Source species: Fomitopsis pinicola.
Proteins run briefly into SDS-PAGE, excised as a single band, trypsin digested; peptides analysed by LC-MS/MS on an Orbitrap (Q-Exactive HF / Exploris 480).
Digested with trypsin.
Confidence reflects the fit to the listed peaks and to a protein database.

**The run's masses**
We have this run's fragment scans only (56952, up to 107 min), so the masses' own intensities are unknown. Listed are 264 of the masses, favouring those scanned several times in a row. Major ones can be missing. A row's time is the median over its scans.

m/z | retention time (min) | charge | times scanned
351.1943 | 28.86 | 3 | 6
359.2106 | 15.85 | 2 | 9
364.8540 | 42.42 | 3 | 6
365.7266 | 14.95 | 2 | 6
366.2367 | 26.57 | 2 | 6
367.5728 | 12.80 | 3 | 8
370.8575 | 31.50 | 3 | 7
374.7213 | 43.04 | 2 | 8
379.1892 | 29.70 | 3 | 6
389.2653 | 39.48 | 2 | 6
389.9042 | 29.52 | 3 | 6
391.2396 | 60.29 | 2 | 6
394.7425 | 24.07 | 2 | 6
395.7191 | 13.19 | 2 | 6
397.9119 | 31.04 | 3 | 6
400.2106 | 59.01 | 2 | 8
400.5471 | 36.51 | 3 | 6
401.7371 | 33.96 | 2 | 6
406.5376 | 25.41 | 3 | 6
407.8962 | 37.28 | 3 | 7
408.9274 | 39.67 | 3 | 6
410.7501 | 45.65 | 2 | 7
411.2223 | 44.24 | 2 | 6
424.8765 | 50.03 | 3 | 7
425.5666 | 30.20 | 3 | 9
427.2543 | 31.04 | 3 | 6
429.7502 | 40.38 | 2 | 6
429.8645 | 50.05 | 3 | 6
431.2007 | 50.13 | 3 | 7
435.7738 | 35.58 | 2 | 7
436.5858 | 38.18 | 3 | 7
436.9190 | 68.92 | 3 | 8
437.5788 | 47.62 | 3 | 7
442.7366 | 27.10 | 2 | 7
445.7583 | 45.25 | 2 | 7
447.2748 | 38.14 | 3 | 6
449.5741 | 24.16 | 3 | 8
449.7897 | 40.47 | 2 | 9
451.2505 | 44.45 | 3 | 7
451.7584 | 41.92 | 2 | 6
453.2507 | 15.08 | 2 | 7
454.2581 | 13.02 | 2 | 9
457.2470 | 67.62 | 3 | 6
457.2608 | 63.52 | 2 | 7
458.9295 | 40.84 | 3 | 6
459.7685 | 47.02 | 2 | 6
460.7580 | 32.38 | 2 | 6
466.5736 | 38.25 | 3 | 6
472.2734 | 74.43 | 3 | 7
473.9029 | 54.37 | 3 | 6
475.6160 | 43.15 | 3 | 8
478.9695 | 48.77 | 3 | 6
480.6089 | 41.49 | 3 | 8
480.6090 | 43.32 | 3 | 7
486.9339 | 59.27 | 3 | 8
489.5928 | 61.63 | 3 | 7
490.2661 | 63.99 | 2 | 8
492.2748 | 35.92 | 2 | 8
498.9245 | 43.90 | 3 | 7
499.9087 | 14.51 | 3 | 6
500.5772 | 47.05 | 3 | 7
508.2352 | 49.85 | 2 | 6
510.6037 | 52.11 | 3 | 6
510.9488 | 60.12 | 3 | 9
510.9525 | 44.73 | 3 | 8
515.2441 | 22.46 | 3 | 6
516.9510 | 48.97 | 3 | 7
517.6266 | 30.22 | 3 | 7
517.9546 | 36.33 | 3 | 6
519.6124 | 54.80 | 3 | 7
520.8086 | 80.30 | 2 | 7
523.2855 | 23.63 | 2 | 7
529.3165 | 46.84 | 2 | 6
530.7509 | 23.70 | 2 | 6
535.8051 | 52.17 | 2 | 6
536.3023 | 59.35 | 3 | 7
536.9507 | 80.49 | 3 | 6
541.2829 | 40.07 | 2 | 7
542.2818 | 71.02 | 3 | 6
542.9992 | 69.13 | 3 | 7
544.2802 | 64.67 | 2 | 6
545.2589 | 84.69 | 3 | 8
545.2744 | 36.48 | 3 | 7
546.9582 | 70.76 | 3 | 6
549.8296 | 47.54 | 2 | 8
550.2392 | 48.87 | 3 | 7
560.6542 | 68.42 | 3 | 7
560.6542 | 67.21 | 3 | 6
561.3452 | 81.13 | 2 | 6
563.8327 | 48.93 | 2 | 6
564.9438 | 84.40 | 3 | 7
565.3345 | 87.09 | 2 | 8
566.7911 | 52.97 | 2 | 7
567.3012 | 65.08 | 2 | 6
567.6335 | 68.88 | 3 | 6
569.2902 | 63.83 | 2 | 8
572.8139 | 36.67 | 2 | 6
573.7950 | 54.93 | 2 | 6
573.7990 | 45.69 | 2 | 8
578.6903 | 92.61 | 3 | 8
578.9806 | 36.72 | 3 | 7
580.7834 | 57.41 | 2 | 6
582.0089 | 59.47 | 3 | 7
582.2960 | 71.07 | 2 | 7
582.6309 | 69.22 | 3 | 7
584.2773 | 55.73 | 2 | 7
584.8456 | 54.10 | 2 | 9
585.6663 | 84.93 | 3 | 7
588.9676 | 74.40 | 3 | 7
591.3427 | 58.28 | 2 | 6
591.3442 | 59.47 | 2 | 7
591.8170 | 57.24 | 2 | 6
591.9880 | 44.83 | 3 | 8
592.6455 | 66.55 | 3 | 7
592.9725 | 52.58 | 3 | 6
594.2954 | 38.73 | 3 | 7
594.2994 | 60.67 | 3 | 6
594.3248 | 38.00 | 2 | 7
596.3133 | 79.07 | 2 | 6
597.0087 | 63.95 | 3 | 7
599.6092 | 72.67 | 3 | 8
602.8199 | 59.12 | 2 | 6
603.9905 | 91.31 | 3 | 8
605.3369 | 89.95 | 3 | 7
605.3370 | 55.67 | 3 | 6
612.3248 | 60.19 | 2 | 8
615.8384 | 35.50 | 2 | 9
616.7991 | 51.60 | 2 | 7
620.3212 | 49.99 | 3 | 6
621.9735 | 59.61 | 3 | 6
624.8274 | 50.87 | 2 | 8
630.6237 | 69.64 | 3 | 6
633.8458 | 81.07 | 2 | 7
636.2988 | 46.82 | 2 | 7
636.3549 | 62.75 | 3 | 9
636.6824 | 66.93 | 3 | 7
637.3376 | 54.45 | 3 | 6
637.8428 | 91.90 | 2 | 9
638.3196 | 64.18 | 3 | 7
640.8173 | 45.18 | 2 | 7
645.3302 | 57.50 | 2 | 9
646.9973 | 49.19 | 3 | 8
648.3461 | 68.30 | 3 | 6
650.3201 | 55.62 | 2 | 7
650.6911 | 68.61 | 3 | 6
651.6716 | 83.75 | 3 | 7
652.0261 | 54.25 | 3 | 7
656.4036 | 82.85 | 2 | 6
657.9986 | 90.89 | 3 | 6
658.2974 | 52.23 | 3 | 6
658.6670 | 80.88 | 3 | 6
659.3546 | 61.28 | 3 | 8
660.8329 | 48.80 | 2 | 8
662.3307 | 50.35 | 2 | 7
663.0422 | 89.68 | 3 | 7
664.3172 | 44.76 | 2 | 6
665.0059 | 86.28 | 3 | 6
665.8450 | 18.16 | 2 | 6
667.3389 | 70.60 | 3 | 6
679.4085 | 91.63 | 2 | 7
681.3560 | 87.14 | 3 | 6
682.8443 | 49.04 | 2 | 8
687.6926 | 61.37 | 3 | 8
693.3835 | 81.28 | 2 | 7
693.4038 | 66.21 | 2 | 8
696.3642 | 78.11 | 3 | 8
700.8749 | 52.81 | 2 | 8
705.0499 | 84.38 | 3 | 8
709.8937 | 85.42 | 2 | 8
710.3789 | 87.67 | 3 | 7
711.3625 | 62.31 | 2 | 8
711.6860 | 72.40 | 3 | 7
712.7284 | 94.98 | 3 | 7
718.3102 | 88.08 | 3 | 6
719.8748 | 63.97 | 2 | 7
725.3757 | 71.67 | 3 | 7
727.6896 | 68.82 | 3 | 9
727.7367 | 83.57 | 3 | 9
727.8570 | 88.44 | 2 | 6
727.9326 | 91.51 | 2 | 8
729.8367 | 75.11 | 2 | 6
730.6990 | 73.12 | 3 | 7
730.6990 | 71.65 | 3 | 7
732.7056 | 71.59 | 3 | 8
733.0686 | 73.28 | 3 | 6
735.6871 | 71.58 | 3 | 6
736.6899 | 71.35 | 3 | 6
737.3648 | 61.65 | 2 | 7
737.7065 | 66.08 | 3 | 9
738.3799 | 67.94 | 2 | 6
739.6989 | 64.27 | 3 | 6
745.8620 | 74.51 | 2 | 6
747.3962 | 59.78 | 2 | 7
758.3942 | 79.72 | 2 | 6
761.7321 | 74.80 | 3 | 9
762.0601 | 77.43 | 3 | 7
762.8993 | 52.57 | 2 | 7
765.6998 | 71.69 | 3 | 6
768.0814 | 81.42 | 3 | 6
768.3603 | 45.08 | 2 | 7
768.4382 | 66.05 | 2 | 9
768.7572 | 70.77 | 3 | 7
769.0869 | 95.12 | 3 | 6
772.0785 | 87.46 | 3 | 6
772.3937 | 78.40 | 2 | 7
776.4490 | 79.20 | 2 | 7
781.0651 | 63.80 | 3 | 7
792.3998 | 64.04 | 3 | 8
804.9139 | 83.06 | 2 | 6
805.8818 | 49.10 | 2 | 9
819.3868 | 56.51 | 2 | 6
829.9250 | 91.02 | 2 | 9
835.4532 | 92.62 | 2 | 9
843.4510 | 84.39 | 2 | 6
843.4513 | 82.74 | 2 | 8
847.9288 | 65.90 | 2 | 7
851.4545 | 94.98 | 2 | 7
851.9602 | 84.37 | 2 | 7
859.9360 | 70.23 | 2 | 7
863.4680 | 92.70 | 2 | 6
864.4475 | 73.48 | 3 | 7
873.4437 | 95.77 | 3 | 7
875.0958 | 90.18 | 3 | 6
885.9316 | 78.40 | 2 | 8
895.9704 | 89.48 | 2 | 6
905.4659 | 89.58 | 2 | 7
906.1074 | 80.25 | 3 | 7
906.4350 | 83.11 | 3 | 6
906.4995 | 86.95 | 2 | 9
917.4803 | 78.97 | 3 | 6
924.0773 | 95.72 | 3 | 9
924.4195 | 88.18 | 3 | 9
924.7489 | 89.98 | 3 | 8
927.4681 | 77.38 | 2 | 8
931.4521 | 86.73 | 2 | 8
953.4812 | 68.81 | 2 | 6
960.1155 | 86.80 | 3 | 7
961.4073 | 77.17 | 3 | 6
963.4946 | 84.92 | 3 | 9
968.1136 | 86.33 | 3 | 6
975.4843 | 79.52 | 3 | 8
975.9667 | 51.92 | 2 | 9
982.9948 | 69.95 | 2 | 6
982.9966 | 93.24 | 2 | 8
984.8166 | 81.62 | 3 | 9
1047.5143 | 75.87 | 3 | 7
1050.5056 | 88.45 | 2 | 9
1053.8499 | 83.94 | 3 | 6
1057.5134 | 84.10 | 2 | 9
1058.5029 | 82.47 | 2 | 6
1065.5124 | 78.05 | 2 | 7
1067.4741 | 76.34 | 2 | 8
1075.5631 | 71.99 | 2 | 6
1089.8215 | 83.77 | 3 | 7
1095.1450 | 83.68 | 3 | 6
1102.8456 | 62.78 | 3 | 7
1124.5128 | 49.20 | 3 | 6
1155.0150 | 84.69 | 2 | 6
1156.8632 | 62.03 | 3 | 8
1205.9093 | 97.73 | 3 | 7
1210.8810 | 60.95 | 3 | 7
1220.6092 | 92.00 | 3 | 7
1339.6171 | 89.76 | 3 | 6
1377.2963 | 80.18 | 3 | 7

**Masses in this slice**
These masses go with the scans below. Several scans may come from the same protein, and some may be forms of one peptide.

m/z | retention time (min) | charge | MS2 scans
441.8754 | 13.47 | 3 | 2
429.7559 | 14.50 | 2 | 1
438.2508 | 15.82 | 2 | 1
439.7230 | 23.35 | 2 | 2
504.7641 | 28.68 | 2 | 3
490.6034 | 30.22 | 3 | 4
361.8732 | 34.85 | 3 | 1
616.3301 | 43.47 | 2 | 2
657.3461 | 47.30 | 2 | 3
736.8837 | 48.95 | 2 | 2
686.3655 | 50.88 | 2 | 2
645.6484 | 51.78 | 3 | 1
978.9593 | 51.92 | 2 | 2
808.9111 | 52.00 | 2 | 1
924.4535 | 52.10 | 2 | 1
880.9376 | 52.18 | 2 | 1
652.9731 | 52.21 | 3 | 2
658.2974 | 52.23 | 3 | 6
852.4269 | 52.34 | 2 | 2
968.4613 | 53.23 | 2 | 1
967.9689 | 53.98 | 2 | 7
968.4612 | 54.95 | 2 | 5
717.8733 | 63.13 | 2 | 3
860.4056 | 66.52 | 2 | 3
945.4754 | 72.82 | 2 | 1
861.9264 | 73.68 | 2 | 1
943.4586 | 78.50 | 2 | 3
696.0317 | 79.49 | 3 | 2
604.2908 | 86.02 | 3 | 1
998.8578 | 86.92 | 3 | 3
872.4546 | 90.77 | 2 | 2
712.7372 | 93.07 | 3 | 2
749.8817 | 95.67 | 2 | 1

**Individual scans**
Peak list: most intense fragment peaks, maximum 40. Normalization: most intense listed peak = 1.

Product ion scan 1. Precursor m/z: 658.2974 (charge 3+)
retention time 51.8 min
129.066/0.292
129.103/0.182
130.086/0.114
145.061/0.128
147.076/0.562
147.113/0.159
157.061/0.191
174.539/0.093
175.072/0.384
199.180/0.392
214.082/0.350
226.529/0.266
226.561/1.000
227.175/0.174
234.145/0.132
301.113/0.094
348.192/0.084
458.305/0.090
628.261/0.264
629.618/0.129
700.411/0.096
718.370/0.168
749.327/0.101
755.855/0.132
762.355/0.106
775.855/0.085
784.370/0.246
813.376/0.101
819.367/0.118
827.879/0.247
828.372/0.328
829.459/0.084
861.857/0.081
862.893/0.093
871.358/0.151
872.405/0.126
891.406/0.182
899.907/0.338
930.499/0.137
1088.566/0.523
ID: SSGSSGPSGATIIDIEQNSK with a calcium ion in place of two protons (+37.947 Da) (unlocalised) - tentative, 40%
Protein: Aspergillopepsin (FOMPIDRAFT_1022551, S8FPQ4, Fomitopsis schrenkii), if the peptide is right
Fragment matches: 147.113 [y1+], 234.145 [y2+], 348.192 [y3+], 718.370 [y6+], 871.358 [y7+], 755.855 [y14++], 784.370 [y15++], 827.879 [y16++], 899.907 [y18++], 175.072 [b2+], 129.103 [y1-H2O+], 130.086 [y1-NH3+], 775.855 [y15-NH3++], 819.367 [y16-NH3++], 862.893 [y17-NH3++], 891.406 [y18-NH3++], 157.061 [b2-H2O+], 214.082 [b3-H2O+], 301.113 [b4-H2O+], 147.076 [a2+], 129.066 [GA internal], 145.061 [SG internal], 199.180 [II-CO internal], 227.175 [II internal]

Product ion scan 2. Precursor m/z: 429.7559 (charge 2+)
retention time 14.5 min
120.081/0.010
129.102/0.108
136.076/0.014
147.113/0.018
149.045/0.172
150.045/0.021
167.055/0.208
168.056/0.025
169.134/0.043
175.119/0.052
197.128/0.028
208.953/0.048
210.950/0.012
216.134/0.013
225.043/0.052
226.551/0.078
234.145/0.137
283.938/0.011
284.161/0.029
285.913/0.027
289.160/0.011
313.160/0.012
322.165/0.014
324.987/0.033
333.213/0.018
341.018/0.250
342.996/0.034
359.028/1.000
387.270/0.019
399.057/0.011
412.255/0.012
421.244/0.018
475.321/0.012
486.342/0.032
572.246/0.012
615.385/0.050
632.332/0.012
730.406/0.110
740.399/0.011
ID: KDEVVIR - fairly confident, 90%
Protein: cAMP-dependent protein kinase regulatory subunit (FOMPIDRAFT_1015072, S8FX12, Fomitopsis schrenkii)
Fragment matches: 175.119 [y1+], 387.270 [y3+], 486.342 [y4+], 615.385 [y5+], 730.406 [y6+], 216.134 [a2+], 421.244 [parent-NH3++]

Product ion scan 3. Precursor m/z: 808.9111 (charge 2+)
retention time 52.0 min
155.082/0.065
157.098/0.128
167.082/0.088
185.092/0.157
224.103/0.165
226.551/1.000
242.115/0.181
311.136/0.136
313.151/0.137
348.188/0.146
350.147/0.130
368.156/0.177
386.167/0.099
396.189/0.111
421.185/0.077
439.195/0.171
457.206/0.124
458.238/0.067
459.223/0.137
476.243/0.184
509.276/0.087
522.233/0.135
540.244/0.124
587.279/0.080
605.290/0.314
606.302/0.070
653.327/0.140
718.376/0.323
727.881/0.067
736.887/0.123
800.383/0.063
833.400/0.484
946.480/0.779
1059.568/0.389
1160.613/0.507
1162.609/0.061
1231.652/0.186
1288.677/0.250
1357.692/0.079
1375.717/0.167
ID: SGPSGATIIDIEQNSK - confident, 99%
Protein: Aspergillopepsin (FOMPIDRAFT_1022551, S8FPQ4, Fomitopsis schrenkii)
Fragment matches: 348.188 [y3+], 476.243 [y4+], 605.290 [y5+], 718.376 [y6+], 833.400 [y7+], 946.480 [y8+], 1059.568 [y9+], 1160.613 [y10+], 1231.652 [y11+], 1288.677 [y12+], 1375.717 [y13+], 736.887 [y14++], 242.115 [b3+], 386.167 [b5+], 457.206 [b6+], 458.238 [y4-H2O+], 459.223 [y4-NH3+], 587.279 [y5-H2O+], 1357.692 [y13-H2O+], 727.881 [y14-H2O++], 224.103 [b3-H2O+], 311.136 [b4-H2O+], 368.156 [b5-H2O+], 439.195 [b6-H2O+], 540.244 [b7-H2O+], 653.327 [b8-H2O+], 800.383 [parent-NH3++], 155.082 [GP internal], 157.098 [PS-CO internal], 167.082 [PS-H2O internal], 185.092 [PS internal], 313.151 [PSGA internal]

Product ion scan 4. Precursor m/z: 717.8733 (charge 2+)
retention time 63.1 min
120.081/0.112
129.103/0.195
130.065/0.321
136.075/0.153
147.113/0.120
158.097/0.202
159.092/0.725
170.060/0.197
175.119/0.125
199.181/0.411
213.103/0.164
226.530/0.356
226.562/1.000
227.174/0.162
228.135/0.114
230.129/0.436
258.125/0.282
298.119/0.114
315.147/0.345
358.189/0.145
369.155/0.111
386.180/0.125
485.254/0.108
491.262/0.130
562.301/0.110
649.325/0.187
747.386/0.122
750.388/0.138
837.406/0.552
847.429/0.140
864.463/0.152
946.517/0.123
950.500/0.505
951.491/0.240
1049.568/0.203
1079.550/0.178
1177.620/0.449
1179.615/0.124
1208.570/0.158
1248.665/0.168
ID: WAGAVLSTSAGTWK - confident, 99%
Protein: Aspergillopepsin (FOMPIDRAFT_1022551, S8FPQ4, Fomitopsis schrenkii)
Fragment matches: 147.113 [y1+], 491.262 [y4+], 562.301 [y5+], 649.325 [y6+], 750.388 [y7+], 837.406 [y8+], 950.500 [y9+], 1049.568 [y10+], 1177.620 [y12+], 1248.665 [y13+], 258.125 [b2+], 315.147 [b3+], 386.180 [b4+], 485.254 [b5+], 129.103 [y1-H2O+], 230.129 [a2+], 358.189 [a4+], 228.135 [GAV internal], 159.092 [immonium W]

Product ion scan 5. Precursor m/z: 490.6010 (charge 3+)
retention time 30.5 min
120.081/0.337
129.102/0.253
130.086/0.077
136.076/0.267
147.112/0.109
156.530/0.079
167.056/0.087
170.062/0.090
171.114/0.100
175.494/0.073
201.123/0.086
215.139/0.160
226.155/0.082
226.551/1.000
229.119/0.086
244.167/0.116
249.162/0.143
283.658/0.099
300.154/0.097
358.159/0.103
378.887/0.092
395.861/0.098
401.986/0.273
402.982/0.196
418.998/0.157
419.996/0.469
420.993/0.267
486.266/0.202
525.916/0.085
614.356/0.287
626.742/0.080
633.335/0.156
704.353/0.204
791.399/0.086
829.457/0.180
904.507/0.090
ID: RDTLFASLHANPK - fairly confident, 95%
Protein: glucan endo-1,3-beta-D-glucosidase (FOMPIDRAFT_52297, S8FWJ4, Fomitopsis schrenkii)
Fragment matches: 147.112 [y1+], 244.167 [y2+], 283.658 [y5++], 486.266 [b4+], 633.335 [b5+], 791.399 [b7+], 129.102 [y1-H2O+], 130.086 [y1-NH3+], 226.155 [y2-H2O+], 120.081 [immonium F]

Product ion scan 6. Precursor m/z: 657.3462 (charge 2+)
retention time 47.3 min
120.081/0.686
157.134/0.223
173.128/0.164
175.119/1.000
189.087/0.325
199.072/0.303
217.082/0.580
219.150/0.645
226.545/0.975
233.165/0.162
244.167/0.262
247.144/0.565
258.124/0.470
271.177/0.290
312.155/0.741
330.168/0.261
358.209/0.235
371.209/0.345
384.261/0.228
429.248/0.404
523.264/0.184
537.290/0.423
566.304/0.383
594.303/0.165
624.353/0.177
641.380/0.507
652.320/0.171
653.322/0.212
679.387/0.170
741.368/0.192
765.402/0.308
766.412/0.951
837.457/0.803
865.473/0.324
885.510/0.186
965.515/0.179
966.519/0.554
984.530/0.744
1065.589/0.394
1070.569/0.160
ID: DTLFASLHANPK - confident, 99%
Protein: glucan endo-1,3-beta-D-glucosidase (FOMPIDRAFT_52297, S8FWJ4, Fomitopsis schrenkii)
Fragment matches: 244.167 [y2+], 358.209 [y3+], 429.248 [y4+], 566.304 [y5+], 679.387 [y6+], 766.412 [y7+], 837.457 [y8+], 984.530 [y9+], 217.082 [b2+], 330.168 [b3+], 966.519 [y9-H2O+], 199.072 [b2-H2O+], 312.155 [b3-H2O+], 189.087 [a2+], 120.081 [immonium F]

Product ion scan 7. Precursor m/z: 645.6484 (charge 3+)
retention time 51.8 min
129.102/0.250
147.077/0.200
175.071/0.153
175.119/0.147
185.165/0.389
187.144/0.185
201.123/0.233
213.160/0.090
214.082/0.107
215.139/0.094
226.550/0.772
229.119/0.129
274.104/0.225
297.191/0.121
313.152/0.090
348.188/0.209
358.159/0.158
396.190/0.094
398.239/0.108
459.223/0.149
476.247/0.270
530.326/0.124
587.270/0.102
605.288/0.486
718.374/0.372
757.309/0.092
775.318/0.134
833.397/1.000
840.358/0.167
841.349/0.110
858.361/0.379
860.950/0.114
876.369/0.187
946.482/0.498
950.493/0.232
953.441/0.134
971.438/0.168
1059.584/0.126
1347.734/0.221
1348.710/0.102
Against scan 3, the neutral mass is about 318.12 Da heavier. Recurring here: that scan's y3+, y4+, y5+, y6+, y7+ and y8+. Moved by the same mass: that scan's b6+ to 775.318 (b10+ here).
ID: SSGSSGPSGATIIDIEQNSK - fairly confident, 90%
Protein: Aspergillopepsin (FOMPIDRAFT_1022551, S8FPQ4, Fomitopsis schrenkii)
Fragment matches: 348.188 [y3+], 476.247 [y4+], 605.288 [y5+], 718.374 [y6+], 833.397 [y7+], 946.482 [y8+], 175.071 [b2+], 775.318 [b10+], 876.369 [b11+], 129.102 [y1-H2O+], 459.223 [y4-NH3+], 214.082 [b3-H2O+], 757.309 [b10-H2O+], 858.361 [b11-H2O+], 971.438 [b12-H2O+], 147.077 [a2+], 187.144 [TI-CO internal], 201.123 [ID-CO internal], 215.139 [TI internal], 229.119 [ID internal], 313.152 [PSGA internal], 358.159 [DIE internal]

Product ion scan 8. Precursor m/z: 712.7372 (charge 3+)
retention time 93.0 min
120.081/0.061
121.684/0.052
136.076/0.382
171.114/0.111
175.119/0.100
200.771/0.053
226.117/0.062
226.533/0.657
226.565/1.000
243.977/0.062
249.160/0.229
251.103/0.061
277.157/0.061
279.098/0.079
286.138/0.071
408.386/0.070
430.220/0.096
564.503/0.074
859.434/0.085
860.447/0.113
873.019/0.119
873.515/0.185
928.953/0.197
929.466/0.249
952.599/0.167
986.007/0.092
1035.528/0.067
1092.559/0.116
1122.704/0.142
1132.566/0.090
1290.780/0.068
ID: LYDPQLFHGLPVGLQLIGR - fairly confident, 90%
Protein: amidase (FOMPIDRAFT_1133016, S8DR45, Fomitopsis schrenkii)
Fragment matches: 175.119 [y1+], 952.599 [y9+], 1122.704 [y11+], 873.019 [y16++], 277.157 [b2+], 859.434 [b7-H2O+], 249.160 [a2+], 120.081 [immonium F], 136.076 [immonium Y], 873.515 [y16++ 13C]

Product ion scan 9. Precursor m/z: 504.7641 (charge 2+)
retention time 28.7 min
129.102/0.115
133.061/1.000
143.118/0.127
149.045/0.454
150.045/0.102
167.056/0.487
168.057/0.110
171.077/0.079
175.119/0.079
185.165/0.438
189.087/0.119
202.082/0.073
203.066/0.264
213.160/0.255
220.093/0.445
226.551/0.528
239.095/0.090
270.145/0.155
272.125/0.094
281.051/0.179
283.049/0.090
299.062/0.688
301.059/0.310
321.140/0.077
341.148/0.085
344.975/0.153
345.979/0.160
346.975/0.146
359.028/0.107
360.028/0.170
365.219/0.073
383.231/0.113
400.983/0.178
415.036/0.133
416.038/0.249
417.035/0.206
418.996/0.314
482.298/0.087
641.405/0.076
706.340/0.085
ID: VLTSVSTTSN - leaning, 75%
Protein: Aspergillopepsin (FOMPIDRAFT_1022551, S8FPQ4, Fomitopsis schrenkii), if the peptide is right
Fragment matches: 133.061 [y1+], 220.093 [y2+], 321.140 [y3+], 213.160 [b2+], 202.082 [y2-H2O+], 203.066 [y2-NH3+], 383.231 [b4-H2O+], 482.298 [b5-H2O+], 185.165 [a2+]

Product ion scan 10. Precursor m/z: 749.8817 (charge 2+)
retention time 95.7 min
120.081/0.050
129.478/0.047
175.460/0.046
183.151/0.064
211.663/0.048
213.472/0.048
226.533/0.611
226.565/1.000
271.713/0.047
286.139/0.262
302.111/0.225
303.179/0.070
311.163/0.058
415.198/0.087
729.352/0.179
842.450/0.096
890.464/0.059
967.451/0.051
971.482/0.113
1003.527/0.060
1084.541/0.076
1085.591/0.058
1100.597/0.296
ID: DWLIELPVDDQR - confident, 99%
Protein: amidase (FOMPIDRAFT_1133016, S8DR45, Fomitopsis schrenkii)
Fragment matches: 303.179 [y2+], 729.352 [y6+], 842.450 [y7+], 971.482 [y8+], 302.111 [b2+], 415.198 [b3+]

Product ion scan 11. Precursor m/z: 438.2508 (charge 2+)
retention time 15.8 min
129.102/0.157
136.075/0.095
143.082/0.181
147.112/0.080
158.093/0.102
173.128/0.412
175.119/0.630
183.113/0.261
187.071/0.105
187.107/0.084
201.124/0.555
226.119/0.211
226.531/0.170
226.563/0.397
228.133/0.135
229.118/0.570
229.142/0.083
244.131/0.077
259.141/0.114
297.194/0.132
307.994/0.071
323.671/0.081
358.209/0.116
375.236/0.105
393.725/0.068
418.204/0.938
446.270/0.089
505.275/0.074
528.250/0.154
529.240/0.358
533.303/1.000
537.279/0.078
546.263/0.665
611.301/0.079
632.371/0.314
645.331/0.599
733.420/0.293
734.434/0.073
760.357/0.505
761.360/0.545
ID: AATVSAVTR - confident, 99%
Protein: cAMP-dependent protein kinase regulatory subunit (FOMPIDRAFT_1015072, S8FX12, Fomitopsis schrenkii)
Fragment matches: 175.119 [y1+], 375.236 [y3+], 446.270 [y4+], 533.303 [y5+], 632.371 [y6+], 733.420 [y7+], 143.082 [b2+], 244.131 [b3+], 158.093 [y1-NH3+], 259.141 [y2-NH3+], 358.209 [y3-NH3+], 393.725 [y8-H2O++], 226.119 [b3-H2O+]

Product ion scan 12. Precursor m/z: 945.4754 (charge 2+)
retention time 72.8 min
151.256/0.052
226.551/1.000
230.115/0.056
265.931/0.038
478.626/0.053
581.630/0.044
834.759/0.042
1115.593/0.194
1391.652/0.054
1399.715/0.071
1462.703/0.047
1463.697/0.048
ID: AASVVAM[+15.9949]EPSTLWQLDR - fairly confident, 90%
Protein: cAMP-dependent protein kinase regulatory subunit (FOMPIDRAFT_1015072, S8FX12, Fomitopsis schrenkii)
Fragment matches: 1115.593 [y9+], 1391.652 [y11+], 1462.703 [y12+], 230.115 [b3+], 1463.697 [y12+ 13C]

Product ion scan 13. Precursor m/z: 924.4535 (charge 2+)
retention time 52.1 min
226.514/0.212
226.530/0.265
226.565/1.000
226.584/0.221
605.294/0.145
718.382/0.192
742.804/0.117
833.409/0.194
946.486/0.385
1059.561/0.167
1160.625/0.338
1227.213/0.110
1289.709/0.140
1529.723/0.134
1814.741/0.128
Relative to scan 7, this peptide measures about 87.03 Da lighter. Recurring here: scan 7's y5+, y6+, y7+ and y8+.
ID: SGSSGPSGATIIDIEQNSK - fairly confident, 90%
Protein: Aspergillopepsin (FOMPIDRAFT_1022551, S8FPQ4, Fomitopsis schrenkii)
Fragment matches: 605.294 [y5+], 718.382 [y6+], 833.409 [y7+], 946.486 [y8+], 1059.561 [y9+], 1160.625 [y10+]

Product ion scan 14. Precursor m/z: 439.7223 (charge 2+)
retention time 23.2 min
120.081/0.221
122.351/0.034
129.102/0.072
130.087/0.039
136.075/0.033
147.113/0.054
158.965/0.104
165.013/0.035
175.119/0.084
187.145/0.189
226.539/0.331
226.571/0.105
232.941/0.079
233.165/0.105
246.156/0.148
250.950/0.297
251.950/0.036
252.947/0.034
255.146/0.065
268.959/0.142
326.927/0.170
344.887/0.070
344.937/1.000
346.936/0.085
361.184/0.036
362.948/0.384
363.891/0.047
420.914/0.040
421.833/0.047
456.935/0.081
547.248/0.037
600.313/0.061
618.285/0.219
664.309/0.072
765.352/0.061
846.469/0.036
ID: IFAADDAR - confident, 99%
Protein: amidase (FOMPIDRAFT_1133016, S8DR45, Fomitopsis schrenkii)
Fragment matches: 175.119 [y1+], 246.156 [y2+], 361.184 [y3+], 547.248 [y5+], 618.285 [y6+], 765.352 [y7+], 233.165 [a2+], 120.081 [immonium F]

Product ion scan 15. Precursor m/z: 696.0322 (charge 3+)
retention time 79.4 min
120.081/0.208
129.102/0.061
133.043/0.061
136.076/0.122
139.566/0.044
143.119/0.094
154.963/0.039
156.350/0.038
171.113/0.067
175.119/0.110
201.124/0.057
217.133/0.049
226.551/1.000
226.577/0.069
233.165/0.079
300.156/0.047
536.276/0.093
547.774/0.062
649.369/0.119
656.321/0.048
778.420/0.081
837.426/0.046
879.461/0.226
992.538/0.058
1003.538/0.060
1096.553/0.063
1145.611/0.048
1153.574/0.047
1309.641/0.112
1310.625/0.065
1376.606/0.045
ID: AVVAHQLTNC[+57.0215]LTEIFVDR - fairly confident, 90%
Protein: amidase (FOMPIDRAFT_1133016, S8DR45, Fomitopsis schrenkii)
Fragment matches: 175.119 [y1+], 536.276 [y4+], 649.369 [y5+], 778.420 [y6+], 879.461 [y7+], 992.538 [y8+], 171.113 [b2+], 547.774 [b10++], 143.119 [a2+], 120.081 [immonium F], 133.043 [immonium C(cam)]

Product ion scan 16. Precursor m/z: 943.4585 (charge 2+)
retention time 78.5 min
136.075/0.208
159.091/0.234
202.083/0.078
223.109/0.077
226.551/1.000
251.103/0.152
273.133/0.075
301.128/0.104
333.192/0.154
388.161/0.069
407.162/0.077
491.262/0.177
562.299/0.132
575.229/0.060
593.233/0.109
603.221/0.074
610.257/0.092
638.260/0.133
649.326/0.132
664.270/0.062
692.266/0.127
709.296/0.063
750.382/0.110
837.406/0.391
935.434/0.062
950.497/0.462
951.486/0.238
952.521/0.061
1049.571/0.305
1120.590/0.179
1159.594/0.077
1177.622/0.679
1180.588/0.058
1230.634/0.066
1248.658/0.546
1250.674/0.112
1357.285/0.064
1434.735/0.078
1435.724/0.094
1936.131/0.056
Against scan 4, the neutral mass is about 451.17 Da heavier. Shared peaks include that scan's y5+, y6+, y7+, y8+, y9+, y10+, y12+ and y13+. Shifted by that mass: that scan's b2+ to 709.296 (b6+ here).
ID: YSSNWAGAVLSTSAGTWK - confident, 99%
Protein: Aspergillopepsin (FOMPIDRAFT_1022551, S8FPQ4, Fomitopsis schrenkii)
Fragment matches: 333.192 [y2+], 491.262 [y4+], 562.299 [y5+], 649.326 [y6+], 750.382 [y7+], 837.406 [y8+], 950.497 [y9+], 1049.571 [y10+], 1120.590 [y11+], 1177.622 [y12+], 1248.658 [y13+], 1434.735 [y14+], 251.103 [b2+], 638.260 [b5+], 709.296 [b6+], 1159.594 [y12-H2O+], 1230.634 [y13-H2O+], 692.266 [b6-NH3+], 223.109 [a2+], 202.083 [SN internal], 273.133 [NW-CO internal], 301.128 [NW internal], 388.161 [SNW internal], 136.075 [immonium Y], 159.091 [immonium W]

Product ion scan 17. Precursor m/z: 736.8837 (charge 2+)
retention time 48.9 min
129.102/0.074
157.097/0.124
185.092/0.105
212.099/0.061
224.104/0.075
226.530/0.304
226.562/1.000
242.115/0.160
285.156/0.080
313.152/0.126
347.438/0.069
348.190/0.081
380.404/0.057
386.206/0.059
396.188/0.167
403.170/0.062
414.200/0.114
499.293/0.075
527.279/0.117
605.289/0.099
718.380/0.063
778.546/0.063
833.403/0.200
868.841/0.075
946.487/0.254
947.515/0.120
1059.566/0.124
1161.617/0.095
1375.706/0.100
Compared with scan 3, the neutral mass is about 144.05 Da lighter. Recurring here: scan 3's y3+, y5+, y6+, y7+, y8+, y9+ and y13+. Moved by the same mass: that scan's b5+ to 242.115 (b3+ here), b6+ to 313.152 (b4+ here).
ID: PSGATIIDIEQNSK - confident, 99%
Protein: Aspergillopepsin (FOMPIDRAFT_1022551, S8FPQ4, Fomitopsis schrenkii)
Fragment matches: 348.190 [y3+], 605.289 [y5+], 718.380 [y6+], 833.403 [y7+], 946.487 [y8+], 1059.566 [y9+], 1375.706 [y13+], 185.092 [b2+], 242.115 [b3+], 313.152 [b4+], 414.200 [b5+], 527.279 [b6+], 129.102 [y1-H2O+], 224.104 [b3-H2O+], 396.188 [b5-H2O+], 157.097 [a2+], 285.156 [a4+], 386.206 [a5+]

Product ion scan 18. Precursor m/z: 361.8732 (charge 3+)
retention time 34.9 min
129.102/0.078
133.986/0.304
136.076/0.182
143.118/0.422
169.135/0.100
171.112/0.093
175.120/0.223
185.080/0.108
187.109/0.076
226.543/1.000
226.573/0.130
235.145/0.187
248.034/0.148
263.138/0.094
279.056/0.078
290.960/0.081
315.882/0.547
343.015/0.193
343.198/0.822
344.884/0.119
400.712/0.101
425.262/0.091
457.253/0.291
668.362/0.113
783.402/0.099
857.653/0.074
ID: AVIDARPWR - fairly confident, 90%
Protein: amidase (FOMPIDRAFT_1133016, S8DR45, Fomitopsis schrenkii)
Fragment matches: 175.120 [y1+], 343.198 [y5++], 400.712 [y6++], 457.253 [y7++], 171.112 [b2+], 668.362 [y5-NH3+], 143.118 [a2+]

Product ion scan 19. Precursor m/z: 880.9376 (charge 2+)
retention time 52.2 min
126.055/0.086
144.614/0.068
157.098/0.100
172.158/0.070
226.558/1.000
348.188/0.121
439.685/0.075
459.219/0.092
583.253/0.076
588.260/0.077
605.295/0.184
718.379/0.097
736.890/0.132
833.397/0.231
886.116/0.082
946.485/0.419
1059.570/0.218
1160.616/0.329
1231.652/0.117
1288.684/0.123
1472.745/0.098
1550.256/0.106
Relative to scan 13, this peptide measures about 87.03 Da lighter. The peaks in common include that scan's y5+, y6+, y7+, y8+, y9+ and y10+.
ID: GSSGPSGATIIDIEQNSK - confident, 99%
Protein: Aspergillopepsin (FOMPIDRAFT_1022551, S8FPQ4, Fomitopsis schrenkii)
Fragment matches: 348.188 [y3+], 605.295 [y5+], 718.379 [y6+], 833.397 [y7+], 946.485 [y8+], 1059.570 [y9+], 1160.616 [y10+], 1231.652 [y11+], 1288.684 [y12+], 1472.745 [y14+], 736.890 [y14++], 459.219 [y4-NH3+], 588.260 [y5-NH3+], 583.253 [b8-H2O+]

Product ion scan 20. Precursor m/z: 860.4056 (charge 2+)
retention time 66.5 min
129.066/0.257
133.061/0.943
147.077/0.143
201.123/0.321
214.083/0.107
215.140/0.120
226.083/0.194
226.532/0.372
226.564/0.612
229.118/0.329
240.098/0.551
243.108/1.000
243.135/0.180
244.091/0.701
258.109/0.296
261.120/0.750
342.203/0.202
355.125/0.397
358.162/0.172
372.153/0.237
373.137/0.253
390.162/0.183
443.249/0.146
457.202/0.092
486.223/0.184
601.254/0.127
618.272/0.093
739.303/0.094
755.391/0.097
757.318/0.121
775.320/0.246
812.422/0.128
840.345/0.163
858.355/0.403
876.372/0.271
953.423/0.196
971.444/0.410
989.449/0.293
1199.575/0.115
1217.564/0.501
Against scan 7, this peptide measures about 215.13 Da lighter. The peaks in common include that scan's b10+ and b11+. Shifted by that mass: scan 7's y3+ to 133.061 (y1+ here), y4+ to 261.120 (y2+ here), y5+ to 390.162 (y3+ here), y7+ to 618.272 (y5+ here).
ID: SSGSSGPSGATIIDIEQN - fairly confident, 90%
Protein: Aspergillopepsin (FOMPIDRAFT_1022551, S8FPQ4, Fomitopsis schrenkii)
Fragment matches: 133.061 [y1+], 261.120 [y2+], 390.162 [y3+], 618.272 [y5+], 775.320 [b10+], 876.372 [b11+], 989.449 [b12+], 1217.564 [b14+], 243.108 [y2-H2O+], 244.091 [y2-NH3+], 372.153 [y3-H2O+], 373.137 [y3-NH3+], 486.223 [y4-NH3+], 214.083 [b3-H2O+], 757.318 [b10-H2O+], 858.355 [b11-H2O+], 971.444 [b12-H2O+], 147.077 [a2+], 129.066 [GA internal], 201.123 [ID-CO internal], 215.140 [TI internal], 229.118 [ID internal], 240.098 [EQ-H2O internal], 243.135 [IE internal], 258.109 [EQ internal], 342.203 [IID internal], 358.162 [DIE internal], 443.249 [TIID internal]

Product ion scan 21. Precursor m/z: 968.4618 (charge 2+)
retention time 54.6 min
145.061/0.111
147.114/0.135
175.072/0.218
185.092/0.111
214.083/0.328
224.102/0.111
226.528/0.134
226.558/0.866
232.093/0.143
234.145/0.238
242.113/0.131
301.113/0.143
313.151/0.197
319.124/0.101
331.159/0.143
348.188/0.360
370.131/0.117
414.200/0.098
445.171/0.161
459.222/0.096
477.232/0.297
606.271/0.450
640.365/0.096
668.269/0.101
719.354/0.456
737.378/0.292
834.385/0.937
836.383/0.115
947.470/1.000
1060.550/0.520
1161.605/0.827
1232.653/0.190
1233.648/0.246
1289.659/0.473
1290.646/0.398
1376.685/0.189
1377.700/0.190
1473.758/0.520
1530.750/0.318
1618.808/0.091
Relative to scan 7, the neutral mass is about 0.99 Da heavier. The peaks in common include that scan's b2+ and y3+. Shifted by that mass: scan 7's y4+ to 477.232, y5+ to 606.271, y6+ to 719.354, y7+ to 834.385, y8+ to 947.470.
ID: SSGSSGPSGATIIDIEQ[+0.9840]NSK - fairly confident, 95%
Protein: Aspergillopepsin (FOMPIDRAFT_1022551, S8FPQ4, Fomitopsis schrenkii)
Fragment matches: 147.114 [y1+], 234.145 [y2+], 348.188 [y3+], 477.232 [y4+], 606.271 [y5+], 719.354 [y6+], 834.385 [y7+], 947.470 [y8+], 1060.550 [y9+], 1161.605 [y10+], 1232.653 [y11+], 1289.659 [y12+], 1376.685 [y13+], 1473.758 [y14+], 737.378 [y14++], 1530.750 [y15+], 175.072 [b2+], 232.093 [b3+], 319.124 [b4+], 331.159 [y3-NH3+], 459.222 [y4-H2O+], 214.083 [b3-H2O+], 301.113 [b4-H2O+], 445.171 [b6-H2O+], 145.061 [SG internal], 185.092 [PS internal], 224.102 [SGP-H2O internal], 242.113 [SGP internal], 313.151 [PSGA internal], 414.200 [PSGAT internal], 1233.648 [y11+ 13C]

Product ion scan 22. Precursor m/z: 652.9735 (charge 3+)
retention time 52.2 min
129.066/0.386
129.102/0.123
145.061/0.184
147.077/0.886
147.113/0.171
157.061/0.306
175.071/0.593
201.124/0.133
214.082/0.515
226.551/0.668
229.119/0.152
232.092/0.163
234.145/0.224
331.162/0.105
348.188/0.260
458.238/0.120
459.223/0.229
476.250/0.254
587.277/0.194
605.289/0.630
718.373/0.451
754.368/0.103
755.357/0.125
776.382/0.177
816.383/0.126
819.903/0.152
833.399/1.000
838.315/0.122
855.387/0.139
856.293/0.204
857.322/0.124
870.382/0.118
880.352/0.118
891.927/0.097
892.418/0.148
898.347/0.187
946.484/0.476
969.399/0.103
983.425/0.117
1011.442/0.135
ID: no confident match

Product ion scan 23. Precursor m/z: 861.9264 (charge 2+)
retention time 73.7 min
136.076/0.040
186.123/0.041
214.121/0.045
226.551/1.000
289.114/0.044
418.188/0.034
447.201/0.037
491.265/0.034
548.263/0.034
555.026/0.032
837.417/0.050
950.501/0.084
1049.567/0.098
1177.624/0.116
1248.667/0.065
Relative to scan 16, the neutral mass is about 163.06 Da lighter. Recurring here: that scan's y4+, y8+, y9+, y10+, y12+ and y13+.
ID: SSNWAGAVLSTSAGTWK - fairly confident, 90%
Protein: Aspergillopepsin (FOMPIDRAFT_1022551, S8FPQ4, Fomitopsis schrenkii)
Fragment matches: 491.265 [y4+], 837.417 [y8+], 950.501 [y9+], 1049.567 [y10+], 1177.624 [y12+], 1248.667 [y13+], 289.114 [b3+]

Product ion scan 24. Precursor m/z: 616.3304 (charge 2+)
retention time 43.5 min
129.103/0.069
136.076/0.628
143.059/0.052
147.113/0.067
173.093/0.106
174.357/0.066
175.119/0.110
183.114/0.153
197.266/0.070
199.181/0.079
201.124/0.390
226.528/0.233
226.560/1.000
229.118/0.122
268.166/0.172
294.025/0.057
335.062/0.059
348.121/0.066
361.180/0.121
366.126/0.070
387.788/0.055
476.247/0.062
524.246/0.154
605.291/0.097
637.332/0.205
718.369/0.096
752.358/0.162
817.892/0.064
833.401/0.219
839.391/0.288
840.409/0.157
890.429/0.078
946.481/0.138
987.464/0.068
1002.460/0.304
Relative to scan 17, the neutral mass is about 241.11 Da lighter. Recurring here: that scan's y5+, y6+, y7+ and y8+. Moved by the same mass: scan 17's b5+ to 173.093 (b2+ here).
ID: ATIIDIEQNSK - confident, 99%
Protein: Aspergillopepsin (FOMPIDRAFT_1022551, S8FPQ4, Fomitopsis schrenkii)
Fragment matches: 147.113 [y1+], 476.247 [y4+], 605.291 [y5+], 718.369 [y6+], 833.401 [y7+], 946.481 [y8+], 173.093 [b2+], 129.103 [y1-H2O+], 268.166 [b3-H2O+]

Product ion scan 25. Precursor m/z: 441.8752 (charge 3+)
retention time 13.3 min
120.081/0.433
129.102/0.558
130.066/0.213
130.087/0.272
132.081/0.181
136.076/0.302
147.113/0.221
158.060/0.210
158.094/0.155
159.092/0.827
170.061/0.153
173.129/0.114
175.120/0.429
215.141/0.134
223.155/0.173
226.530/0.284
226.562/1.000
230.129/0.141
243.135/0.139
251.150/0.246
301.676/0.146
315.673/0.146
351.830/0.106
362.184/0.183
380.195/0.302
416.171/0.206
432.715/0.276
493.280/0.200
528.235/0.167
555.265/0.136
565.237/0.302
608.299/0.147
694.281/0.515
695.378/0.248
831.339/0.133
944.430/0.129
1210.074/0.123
ID: HLEIHEC[+57.0215]TER - confident, 99%
Protein: amidase (FOMPIDRAFT_1133016, S8DR45, Fomitopsis schrenkii)
Fragment matches: 175.120 [y1+], 565.237 [y4+], 694.281 [y5+], 831.339 [y6+], 416.171 [y6++], 944.430 [y7+], 251.150 [b2+], 380.195 [b3+], 493.280 [b4+], 315.673 [b5++], 158.094 [y1-NH3+], 528.235 [y8-H2O++], 362.184 [b3-H2O+], 223.155 [a2+]

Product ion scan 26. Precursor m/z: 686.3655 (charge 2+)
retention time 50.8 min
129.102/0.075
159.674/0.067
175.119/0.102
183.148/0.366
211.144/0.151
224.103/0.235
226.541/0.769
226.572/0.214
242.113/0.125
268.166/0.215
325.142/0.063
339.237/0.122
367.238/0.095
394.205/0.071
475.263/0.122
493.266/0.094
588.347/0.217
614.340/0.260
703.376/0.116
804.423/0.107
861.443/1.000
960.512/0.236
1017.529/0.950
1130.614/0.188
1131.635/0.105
ID: GSPLGVGTDIGGSVR - confident, 99%
Protein: amidase (FOMPIDRAFT_1133016, S8DR45, Fomitopsis schrenkii)
Fragment matches: 175.119 [y1+], 475.263 [y5+], 588.347 [y6+], 703.376 [y7+], 804.423 [y8+], 861.443 [y9+], 960.512 [y10+], 1017.529 [y11+], 1130.614 [y12+], 614.340 [y13++], 242.113 [b3+], 224.103 [b3-H2O+], 394.205 [b5-H2O+], 183.148 [PL-CO internal], 211.144 [PL internal], 268.166 [PLG internal]

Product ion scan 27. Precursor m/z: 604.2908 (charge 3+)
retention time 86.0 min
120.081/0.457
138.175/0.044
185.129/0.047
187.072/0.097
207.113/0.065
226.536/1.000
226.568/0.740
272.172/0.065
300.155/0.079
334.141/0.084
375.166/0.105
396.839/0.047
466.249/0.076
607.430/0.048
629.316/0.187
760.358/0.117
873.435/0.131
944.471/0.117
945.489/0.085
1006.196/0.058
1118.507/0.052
ID: EGSFFGELALMYGHPR - fairly confident, 90%
Protein: cAMP-dependent protein kinase regulatory subunit (FOMPIDRAFT_1015072, S8FX12, Fomitopsis schrenkii)
Fragment matches: 272.172 [y2+], 466.249 [y4+], 629.316 [y5+], 760.358 [y6+], 873.435 [y7+], 944.471 [y8+], 187.072 [b2+], 300.155 [GEL internal], 334.141 [FGE internal], 120.081 [immonium F]

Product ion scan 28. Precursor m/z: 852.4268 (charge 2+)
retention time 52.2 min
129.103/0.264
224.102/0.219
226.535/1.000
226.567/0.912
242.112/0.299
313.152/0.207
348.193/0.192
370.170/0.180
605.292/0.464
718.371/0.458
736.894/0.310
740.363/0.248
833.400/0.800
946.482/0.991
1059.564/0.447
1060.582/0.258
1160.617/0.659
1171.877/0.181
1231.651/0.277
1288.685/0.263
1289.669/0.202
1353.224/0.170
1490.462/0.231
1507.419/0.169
Relative to scan 19, the neutral mass is about 57.02 Da lighter. Recurring here: scan 19's y6+, y7+, y8+, y9+, y10+, y11+, y12+ and y14++.
ID: SSGPSGATIIDIEQNSK - confident, 99%
Protein: Aspergillopepsin (FOMPIDRAFT_1022551, S8FPQ4, Fomitopsis schrenkii)
Fragment matches: 348.193 [y3+], 605.292 [y5+], 718.371 [y6+], 833.400 [y7+], 946.482 [y8+], 1059.564 [y9+], 1160.617 [y10+], 1231.651 [y11+], 1288.685 [y12+], 736.894 [y14++], 129.103 [y1-H2O+], 740.363 [b9-H2O+], 224.102 [SGP-H2O internal], 242.112 [SGP internal], 313.152 [PSGA internal]

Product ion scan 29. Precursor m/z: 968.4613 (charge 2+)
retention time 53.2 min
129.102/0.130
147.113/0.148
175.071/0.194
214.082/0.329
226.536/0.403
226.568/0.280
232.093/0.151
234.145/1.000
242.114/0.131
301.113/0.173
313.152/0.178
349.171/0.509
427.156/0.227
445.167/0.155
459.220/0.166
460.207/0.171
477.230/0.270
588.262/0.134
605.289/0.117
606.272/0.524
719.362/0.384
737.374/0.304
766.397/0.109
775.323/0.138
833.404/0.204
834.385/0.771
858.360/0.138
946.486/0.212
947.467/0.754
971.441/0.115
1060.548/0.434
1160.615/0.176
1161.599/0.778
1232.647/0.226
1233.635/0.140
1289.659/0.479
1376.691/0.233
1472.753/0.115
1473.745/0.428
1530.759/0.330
The same precursor as scan 21. A modification may sit on another residue here, which would move the fragments between the two sites. Recurring here: scan 21's y8+, y9+, y10+, y12+, y13+, y14+, y14++ and y15+.
ID: SSGSSGPSGATIIDIEQN[+0.9840]SK - confident, 99%
Protein: Aspergillopepsin (FOMPIDRAFT_1022551, S8FPQ4, Fomitopsis schrenkii)
Fragment matches: 147.113 [y1+], 234.145 [y2+], 349.171 [y3+], 477.230 [y4+], 606.272 [y5+], 719.362 [y6+], 834.385 [y7+], 947.467 [y8+], 1060.548 [y9+], 1161.599 [y10+], 1289.659 [y12+], 1376.691 [y13+], 1473.745 [y14+], 737.374 [y14++], 1530.759 [y15+], 175.071 [b2+], 232.093 [b3+], 775.323 [b10+], 129.102 [y1-H2O+], 459.220 [y4-H2O+], 460.207 [y4-NH3+], 588.262 [y5-H2O+], 214.082 [b3-H2O+], 301.113 [b4-H2O+], 445.167 [b6-H2O+], 858.360 [b11-H2O+], 971.441 [b12-H2O+], 242.114 [SGP internal], 313.152 [PSGA internal]

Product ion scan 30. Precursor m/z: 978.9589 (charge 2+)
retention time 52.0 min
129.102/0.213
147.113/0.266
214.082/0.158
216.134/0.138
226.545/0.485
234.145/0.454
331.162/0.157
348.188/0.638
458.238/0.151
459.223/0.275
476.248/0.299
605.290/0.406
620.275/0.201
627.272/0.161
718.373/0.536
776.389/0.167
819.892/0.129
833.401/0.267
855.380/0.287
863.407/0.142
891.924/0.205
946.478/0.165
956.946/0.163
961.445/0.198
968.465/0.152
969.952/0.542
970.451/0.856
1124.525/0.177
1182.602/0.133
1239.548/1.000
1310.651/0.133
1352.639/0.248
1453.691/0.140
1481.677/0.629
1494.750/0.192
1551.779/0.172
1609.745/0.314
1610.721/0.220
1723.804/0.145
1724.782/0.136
Compared with scan 7, this peptide measures about 21.98 Da heavier. Recurring here: scan 7's y3+, y4+, y5+ and y6+. Moved by the same mass: scan 7's y7+ to 855.380, y8+ to 968.465.
ID: SSGSSGPSGATIIDIEQNSK and a sodium ion in place of a proton (+21.982 Da), position not fixed by the fragments - fairly confident, 90%
Protein: Aspergillopepsin (FOMPIDRAFT_1022551, S8FPQ4, Fomitopsis schrenkii)
Fragment matches: 147.113 [y1+], 234.145 [y2+], 348.188 [y3+], 476.248 [y4+], 605.290 [y5+], 718.373 [y6+], 855.380 [y7+], 968.465 [y8+], 1182.602 [y10+], 1310.651 [y12+], 1494.750 [y14+], 1551.779 [y15+], 776.389 [y15++], 819.892 [y16++], 863.407 [y17++], 891.924 [y18++], 1239.548 [b14+], 1352.639 [b15+], 1481.677 [b16+], 1609.745 [b17+], 1723.804 [b18+], 129.102 [y1-H2O+], 216.134 [y2-H2O+], 331.162 [y3-NH3+], 458.238 [y4-H2O+], 459.223 [y4-NH3+], 214.082 [b3-H2O+], 969.952 [parent-H2O++], 970.451 [parent-NH3++]

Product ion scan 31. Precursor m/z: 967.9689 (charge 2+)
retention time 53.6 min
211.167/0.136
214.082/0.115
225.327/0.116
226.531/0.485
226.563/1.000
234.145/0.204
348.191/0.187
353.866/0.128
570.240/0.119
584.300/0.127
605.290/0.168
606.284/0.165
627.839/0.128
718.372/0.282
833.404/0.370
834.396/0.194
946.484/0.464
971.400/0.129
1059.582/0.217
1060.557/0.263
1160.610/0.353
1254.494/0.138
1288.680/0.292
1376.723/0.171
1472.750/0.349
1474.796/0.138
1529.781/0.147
Same neutral mass as scan 7, at another charge, but 2 min later. Shared peaks include scan 7's y3+, y5+, y6+, y7+ and y8+.
ID: SSGSSGPSGATIIDIEQNSK - confident, 99%
Protein: Aspergillopepsin (FOMPIDRAFT_1022551, S8FPQ4, Fomitopsis schrenkii)
Fragment matches: 234.145 [y2+], 348.191 [y3+], 605.290 [y5+], 718.372 [y6+], 833.404 [y7+], 946.484 [y8+], 1059.582 [y9+], 1160.610 [y10+], 1288.680 [y12+], 1472.750 [y14+], 1529.781 [y15+], 214.082 [b3-H2O+]

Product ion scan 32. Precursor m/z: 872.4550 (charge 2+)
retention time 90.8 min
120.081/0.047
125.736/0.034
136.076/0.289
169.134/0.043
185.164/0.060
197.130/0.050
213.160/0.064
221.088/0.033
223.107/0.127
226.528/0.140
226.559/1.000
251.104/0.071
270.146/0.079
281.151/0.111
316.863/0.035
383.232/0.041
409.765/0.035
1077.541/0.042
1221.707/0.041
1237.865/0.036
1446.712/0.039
ID: VLTSVSTTSNSVTVSYV - tentative, 60%
Protein: Aspergillopepsin (FOMPIDRAFT_1022551, S8FPQ4, Fomitopsis schrenkii), if the peptide is right
Fragment matches: 281.151 [y2+], 213.160 [b2+], 1077.541 [b11+], 383.232 [b4-H2O+], 1446.712 [b15-NH3+], 185.164 [a2+], 136.076 [immonium Y]

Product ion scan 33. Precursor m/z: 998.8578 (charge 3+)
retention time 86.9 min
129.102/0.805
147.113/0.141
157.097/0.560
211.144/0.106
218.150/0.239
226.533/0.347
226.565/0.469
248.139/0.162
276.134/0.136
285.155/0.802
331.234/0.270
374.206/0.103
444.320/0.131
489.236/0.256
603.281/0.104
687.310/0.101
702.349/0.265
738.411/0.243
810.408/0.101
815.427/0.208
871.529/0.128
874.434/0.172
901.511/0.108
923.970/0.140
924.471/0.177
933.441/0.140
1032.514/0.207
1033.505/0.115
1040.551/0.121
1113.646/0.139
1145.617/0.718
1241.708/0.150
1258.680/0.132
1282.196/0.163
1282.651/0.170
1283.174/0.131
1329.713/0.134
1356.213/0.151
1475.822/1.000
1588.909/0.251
ID: GVQFGSEPLYDNVLPHQELAEQVILAK - confident, 99%
Protein: glucan endo-1,3-beta-D-glucosidase (FOMPIDRAFT_52297, S8FWJ4, Fomitopsis schrenkii)
Fragment matches: 147.113 [y1+], 218.150 [y2+], 331.234 [y3+], 444.320 [y4+], 871.529 [y8+], 1113.646 [y10+], 1241.708 [y11+], 1475.822 [y13+], 738.411 [y13++], 1588.909 [y14+], 901.511 [y16++], 1040.551 [y18++], 1145.617 [y20++], 1282.196 [y23++], 157.097 [b2+], 285.155 [b3+], 687.310 [b7-H2O+], 129.102 [a2+], 211.144 [PL internal], 248.139 [QF-CO internal], 276.134 [QF internal], 374.206 [PLY internal], 489.236 [PLYD internal], 603.281 [PLYDN internal], 702.349 [PLYDNV internal]

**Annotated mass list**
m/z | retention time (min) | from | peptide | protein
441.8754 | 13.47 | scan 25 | HLEIHEC[+57.0215]TER | amidase (S8DR45)
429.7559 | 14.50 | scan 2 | KDEVVIR | cAMP-dependent protein kinase regulatory subunit (S8FX12)
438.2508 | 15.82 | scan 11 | AATVSAVTR | cAMP-dependent protein kinase regulatory subunit (S8FX12)
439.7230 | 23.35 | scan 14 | IFAADDAR | amidase (S8DR45)
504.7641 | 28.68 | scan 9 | VLTSVSTTSN (uncertain) | Aspergillopepsin (S8FPQ4), if the peptide is right
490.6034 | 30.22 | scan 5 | RDTLFASLHANPK | glucan endo-1,3-beta-D-glucosidase (S8FWJ4)
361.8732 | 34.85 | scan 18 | AVIDARPWR | amidase (S8DR45)
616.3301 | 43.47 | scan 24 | ATIIDIEQNSK | Aspergillopepsin (S8FPQ4)
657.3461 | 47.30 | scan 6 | DTLFASLHANPK | glucan endo-1,3-beta-D-glucosidase (S8FWJ4)
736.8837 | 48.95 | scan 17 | PSGATIIDIEQNSK | Aspergillopepsin (S8FPQ4)
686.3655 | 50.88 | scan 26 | GSPLGVGTDIGGSVR | amidase (S8DR45)
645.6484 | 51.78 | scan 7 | SSGSSGPSGATIIDIEQNSK | Aspergillopepsin (S8FPQ4)
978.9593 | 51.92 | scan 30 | SSGSSGPSGATIIDIEQNSK and a sodium ion in place of a proton (+21.982 Da), position not fixed by the fragments | Aspergillopepsin (S8FPQ4)
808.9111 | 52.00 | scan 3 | SGPSGATIIDIEQNSK | Aspergillopepsin (S8FPQ4)
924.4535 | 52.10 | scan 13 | SGSSGPSGATIIDIEQNSK | Aspergillopepsin (S8FPQ4)
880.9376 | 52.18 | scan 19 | GSSGPSGATIIDIEQNSK | Aspergillopepsin (S8FPQ4)
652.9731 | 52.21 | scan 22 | no label | -
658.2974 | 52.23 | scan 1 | SSGSSGPSGATIIDIEQNSK and a calcium ion in place of two protons (+37.947 Da), position not fixed by the fragments (only a guess) | Aspergillopepsin (S8FPQ4), if the peptide is right
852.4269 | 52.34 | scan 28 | SSGPSGATIIDIEQNSK | Aspergillopepsin (S8FPQ4)
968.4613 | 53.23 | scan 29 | SSGSSGPSGATIIDIEQN[+0.9840]SK | Aspergillopepsin (S8FPQ4)
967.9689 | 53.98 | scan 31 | SSGSSGPSGATIIDIEQNSK | Aspergillopepsin (S8FPQ4)
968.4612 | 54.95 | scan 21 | SSGSSGPSGATIIDIEQ[+0.9840]NSK | Aspergillopepsin (S8FPQ4)
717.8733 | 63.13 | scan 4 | WAGAVLSTSAGTWK | Aspergillopepsin (S8FPQ4)
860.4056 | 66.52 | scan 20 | SSGSSGPSGATIIDIEQN | Aspergillopepsin (S8FPQ4)
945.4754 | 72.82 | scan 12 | AASVVAM[+15.9949]EPSTLWQLDR | cAMP-dependent protein kinase regulatory subunit (S8FX12)
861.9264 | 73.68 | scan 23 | SSNWAGAVLSTSAGTWK | Aspergillopepsin (S8FPQ4)
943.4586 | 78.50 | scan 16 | YSSNWAGAVLSTSAGTWK | Aspergillopepsin (S8FPQ4)
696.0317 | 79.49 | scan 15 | AVVAHQLTNC[+57.0215]LTEIFVDR | amidase (S8DR45)
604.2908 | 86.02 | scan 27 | EGSFFGELALMYGHPR | cAMP-dependent protein kinase regulatory subunit (S8FX12)
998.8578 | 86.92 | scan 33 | GVQFGSEPLYDNVLPHQELAEQVILAK | glucan endo-1,3-beta-D-glucosidase (S8FWJ4)
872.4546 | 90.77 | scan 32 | VLTSVSTTSNSVTVSYV (uncertain) | Aspergillopepsin (S8FPQ4), if the peptide is right
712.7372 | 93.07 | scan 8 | LYDPQLFHGLPVGLQLIGR | amidase (S8DR45)
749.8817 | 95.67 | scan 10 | DWLIELPVDDQR | amidase (S8DR45)

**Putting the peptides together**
- Scans 2, 11, 12 and 27: 4 peptides of cAMP-dependent protein kinase regulatory subunit (FOMPIDRAFT_1015072, S8FX12, Fomitopsis schrenkii). These scans cover residues 245-251, 310-342 and 453-461 of its 986 residues.
- Scans 3, 4, 7, 13, 16, 17, 19, 20, 21, 23, 24, 28, 29, 30 and 31: 11 peptides of Aspergillopepsin (FOMPIDRAFT_1022551, S8FPQ4, Fomitopsis schrenkii). These scans cover residues 60-77 and 228-247 of its 264 residues. Scans 1, 9 and 32 may belong here too.
- Scans 5, 6 and 33: 3 peptides of glucan endo-1,3-beta-D-glucosidase (FOMPIDRAFT_52297, S8FWJ4, Fomitopsis schrenkii). These scans cover residues 98-110 and 117-143 of its 302 residues.
- Scans 8, 10, 14, 15, 18, 25 and 26: 7 peptides of amidase (FOMPIDRAFT_1133016, S8DR45, Fomitopsis schrenkii). These scans cover residues 26-37, 87-104, 221-235, 288-296, 365-382 and 527-545 of its 567 residues.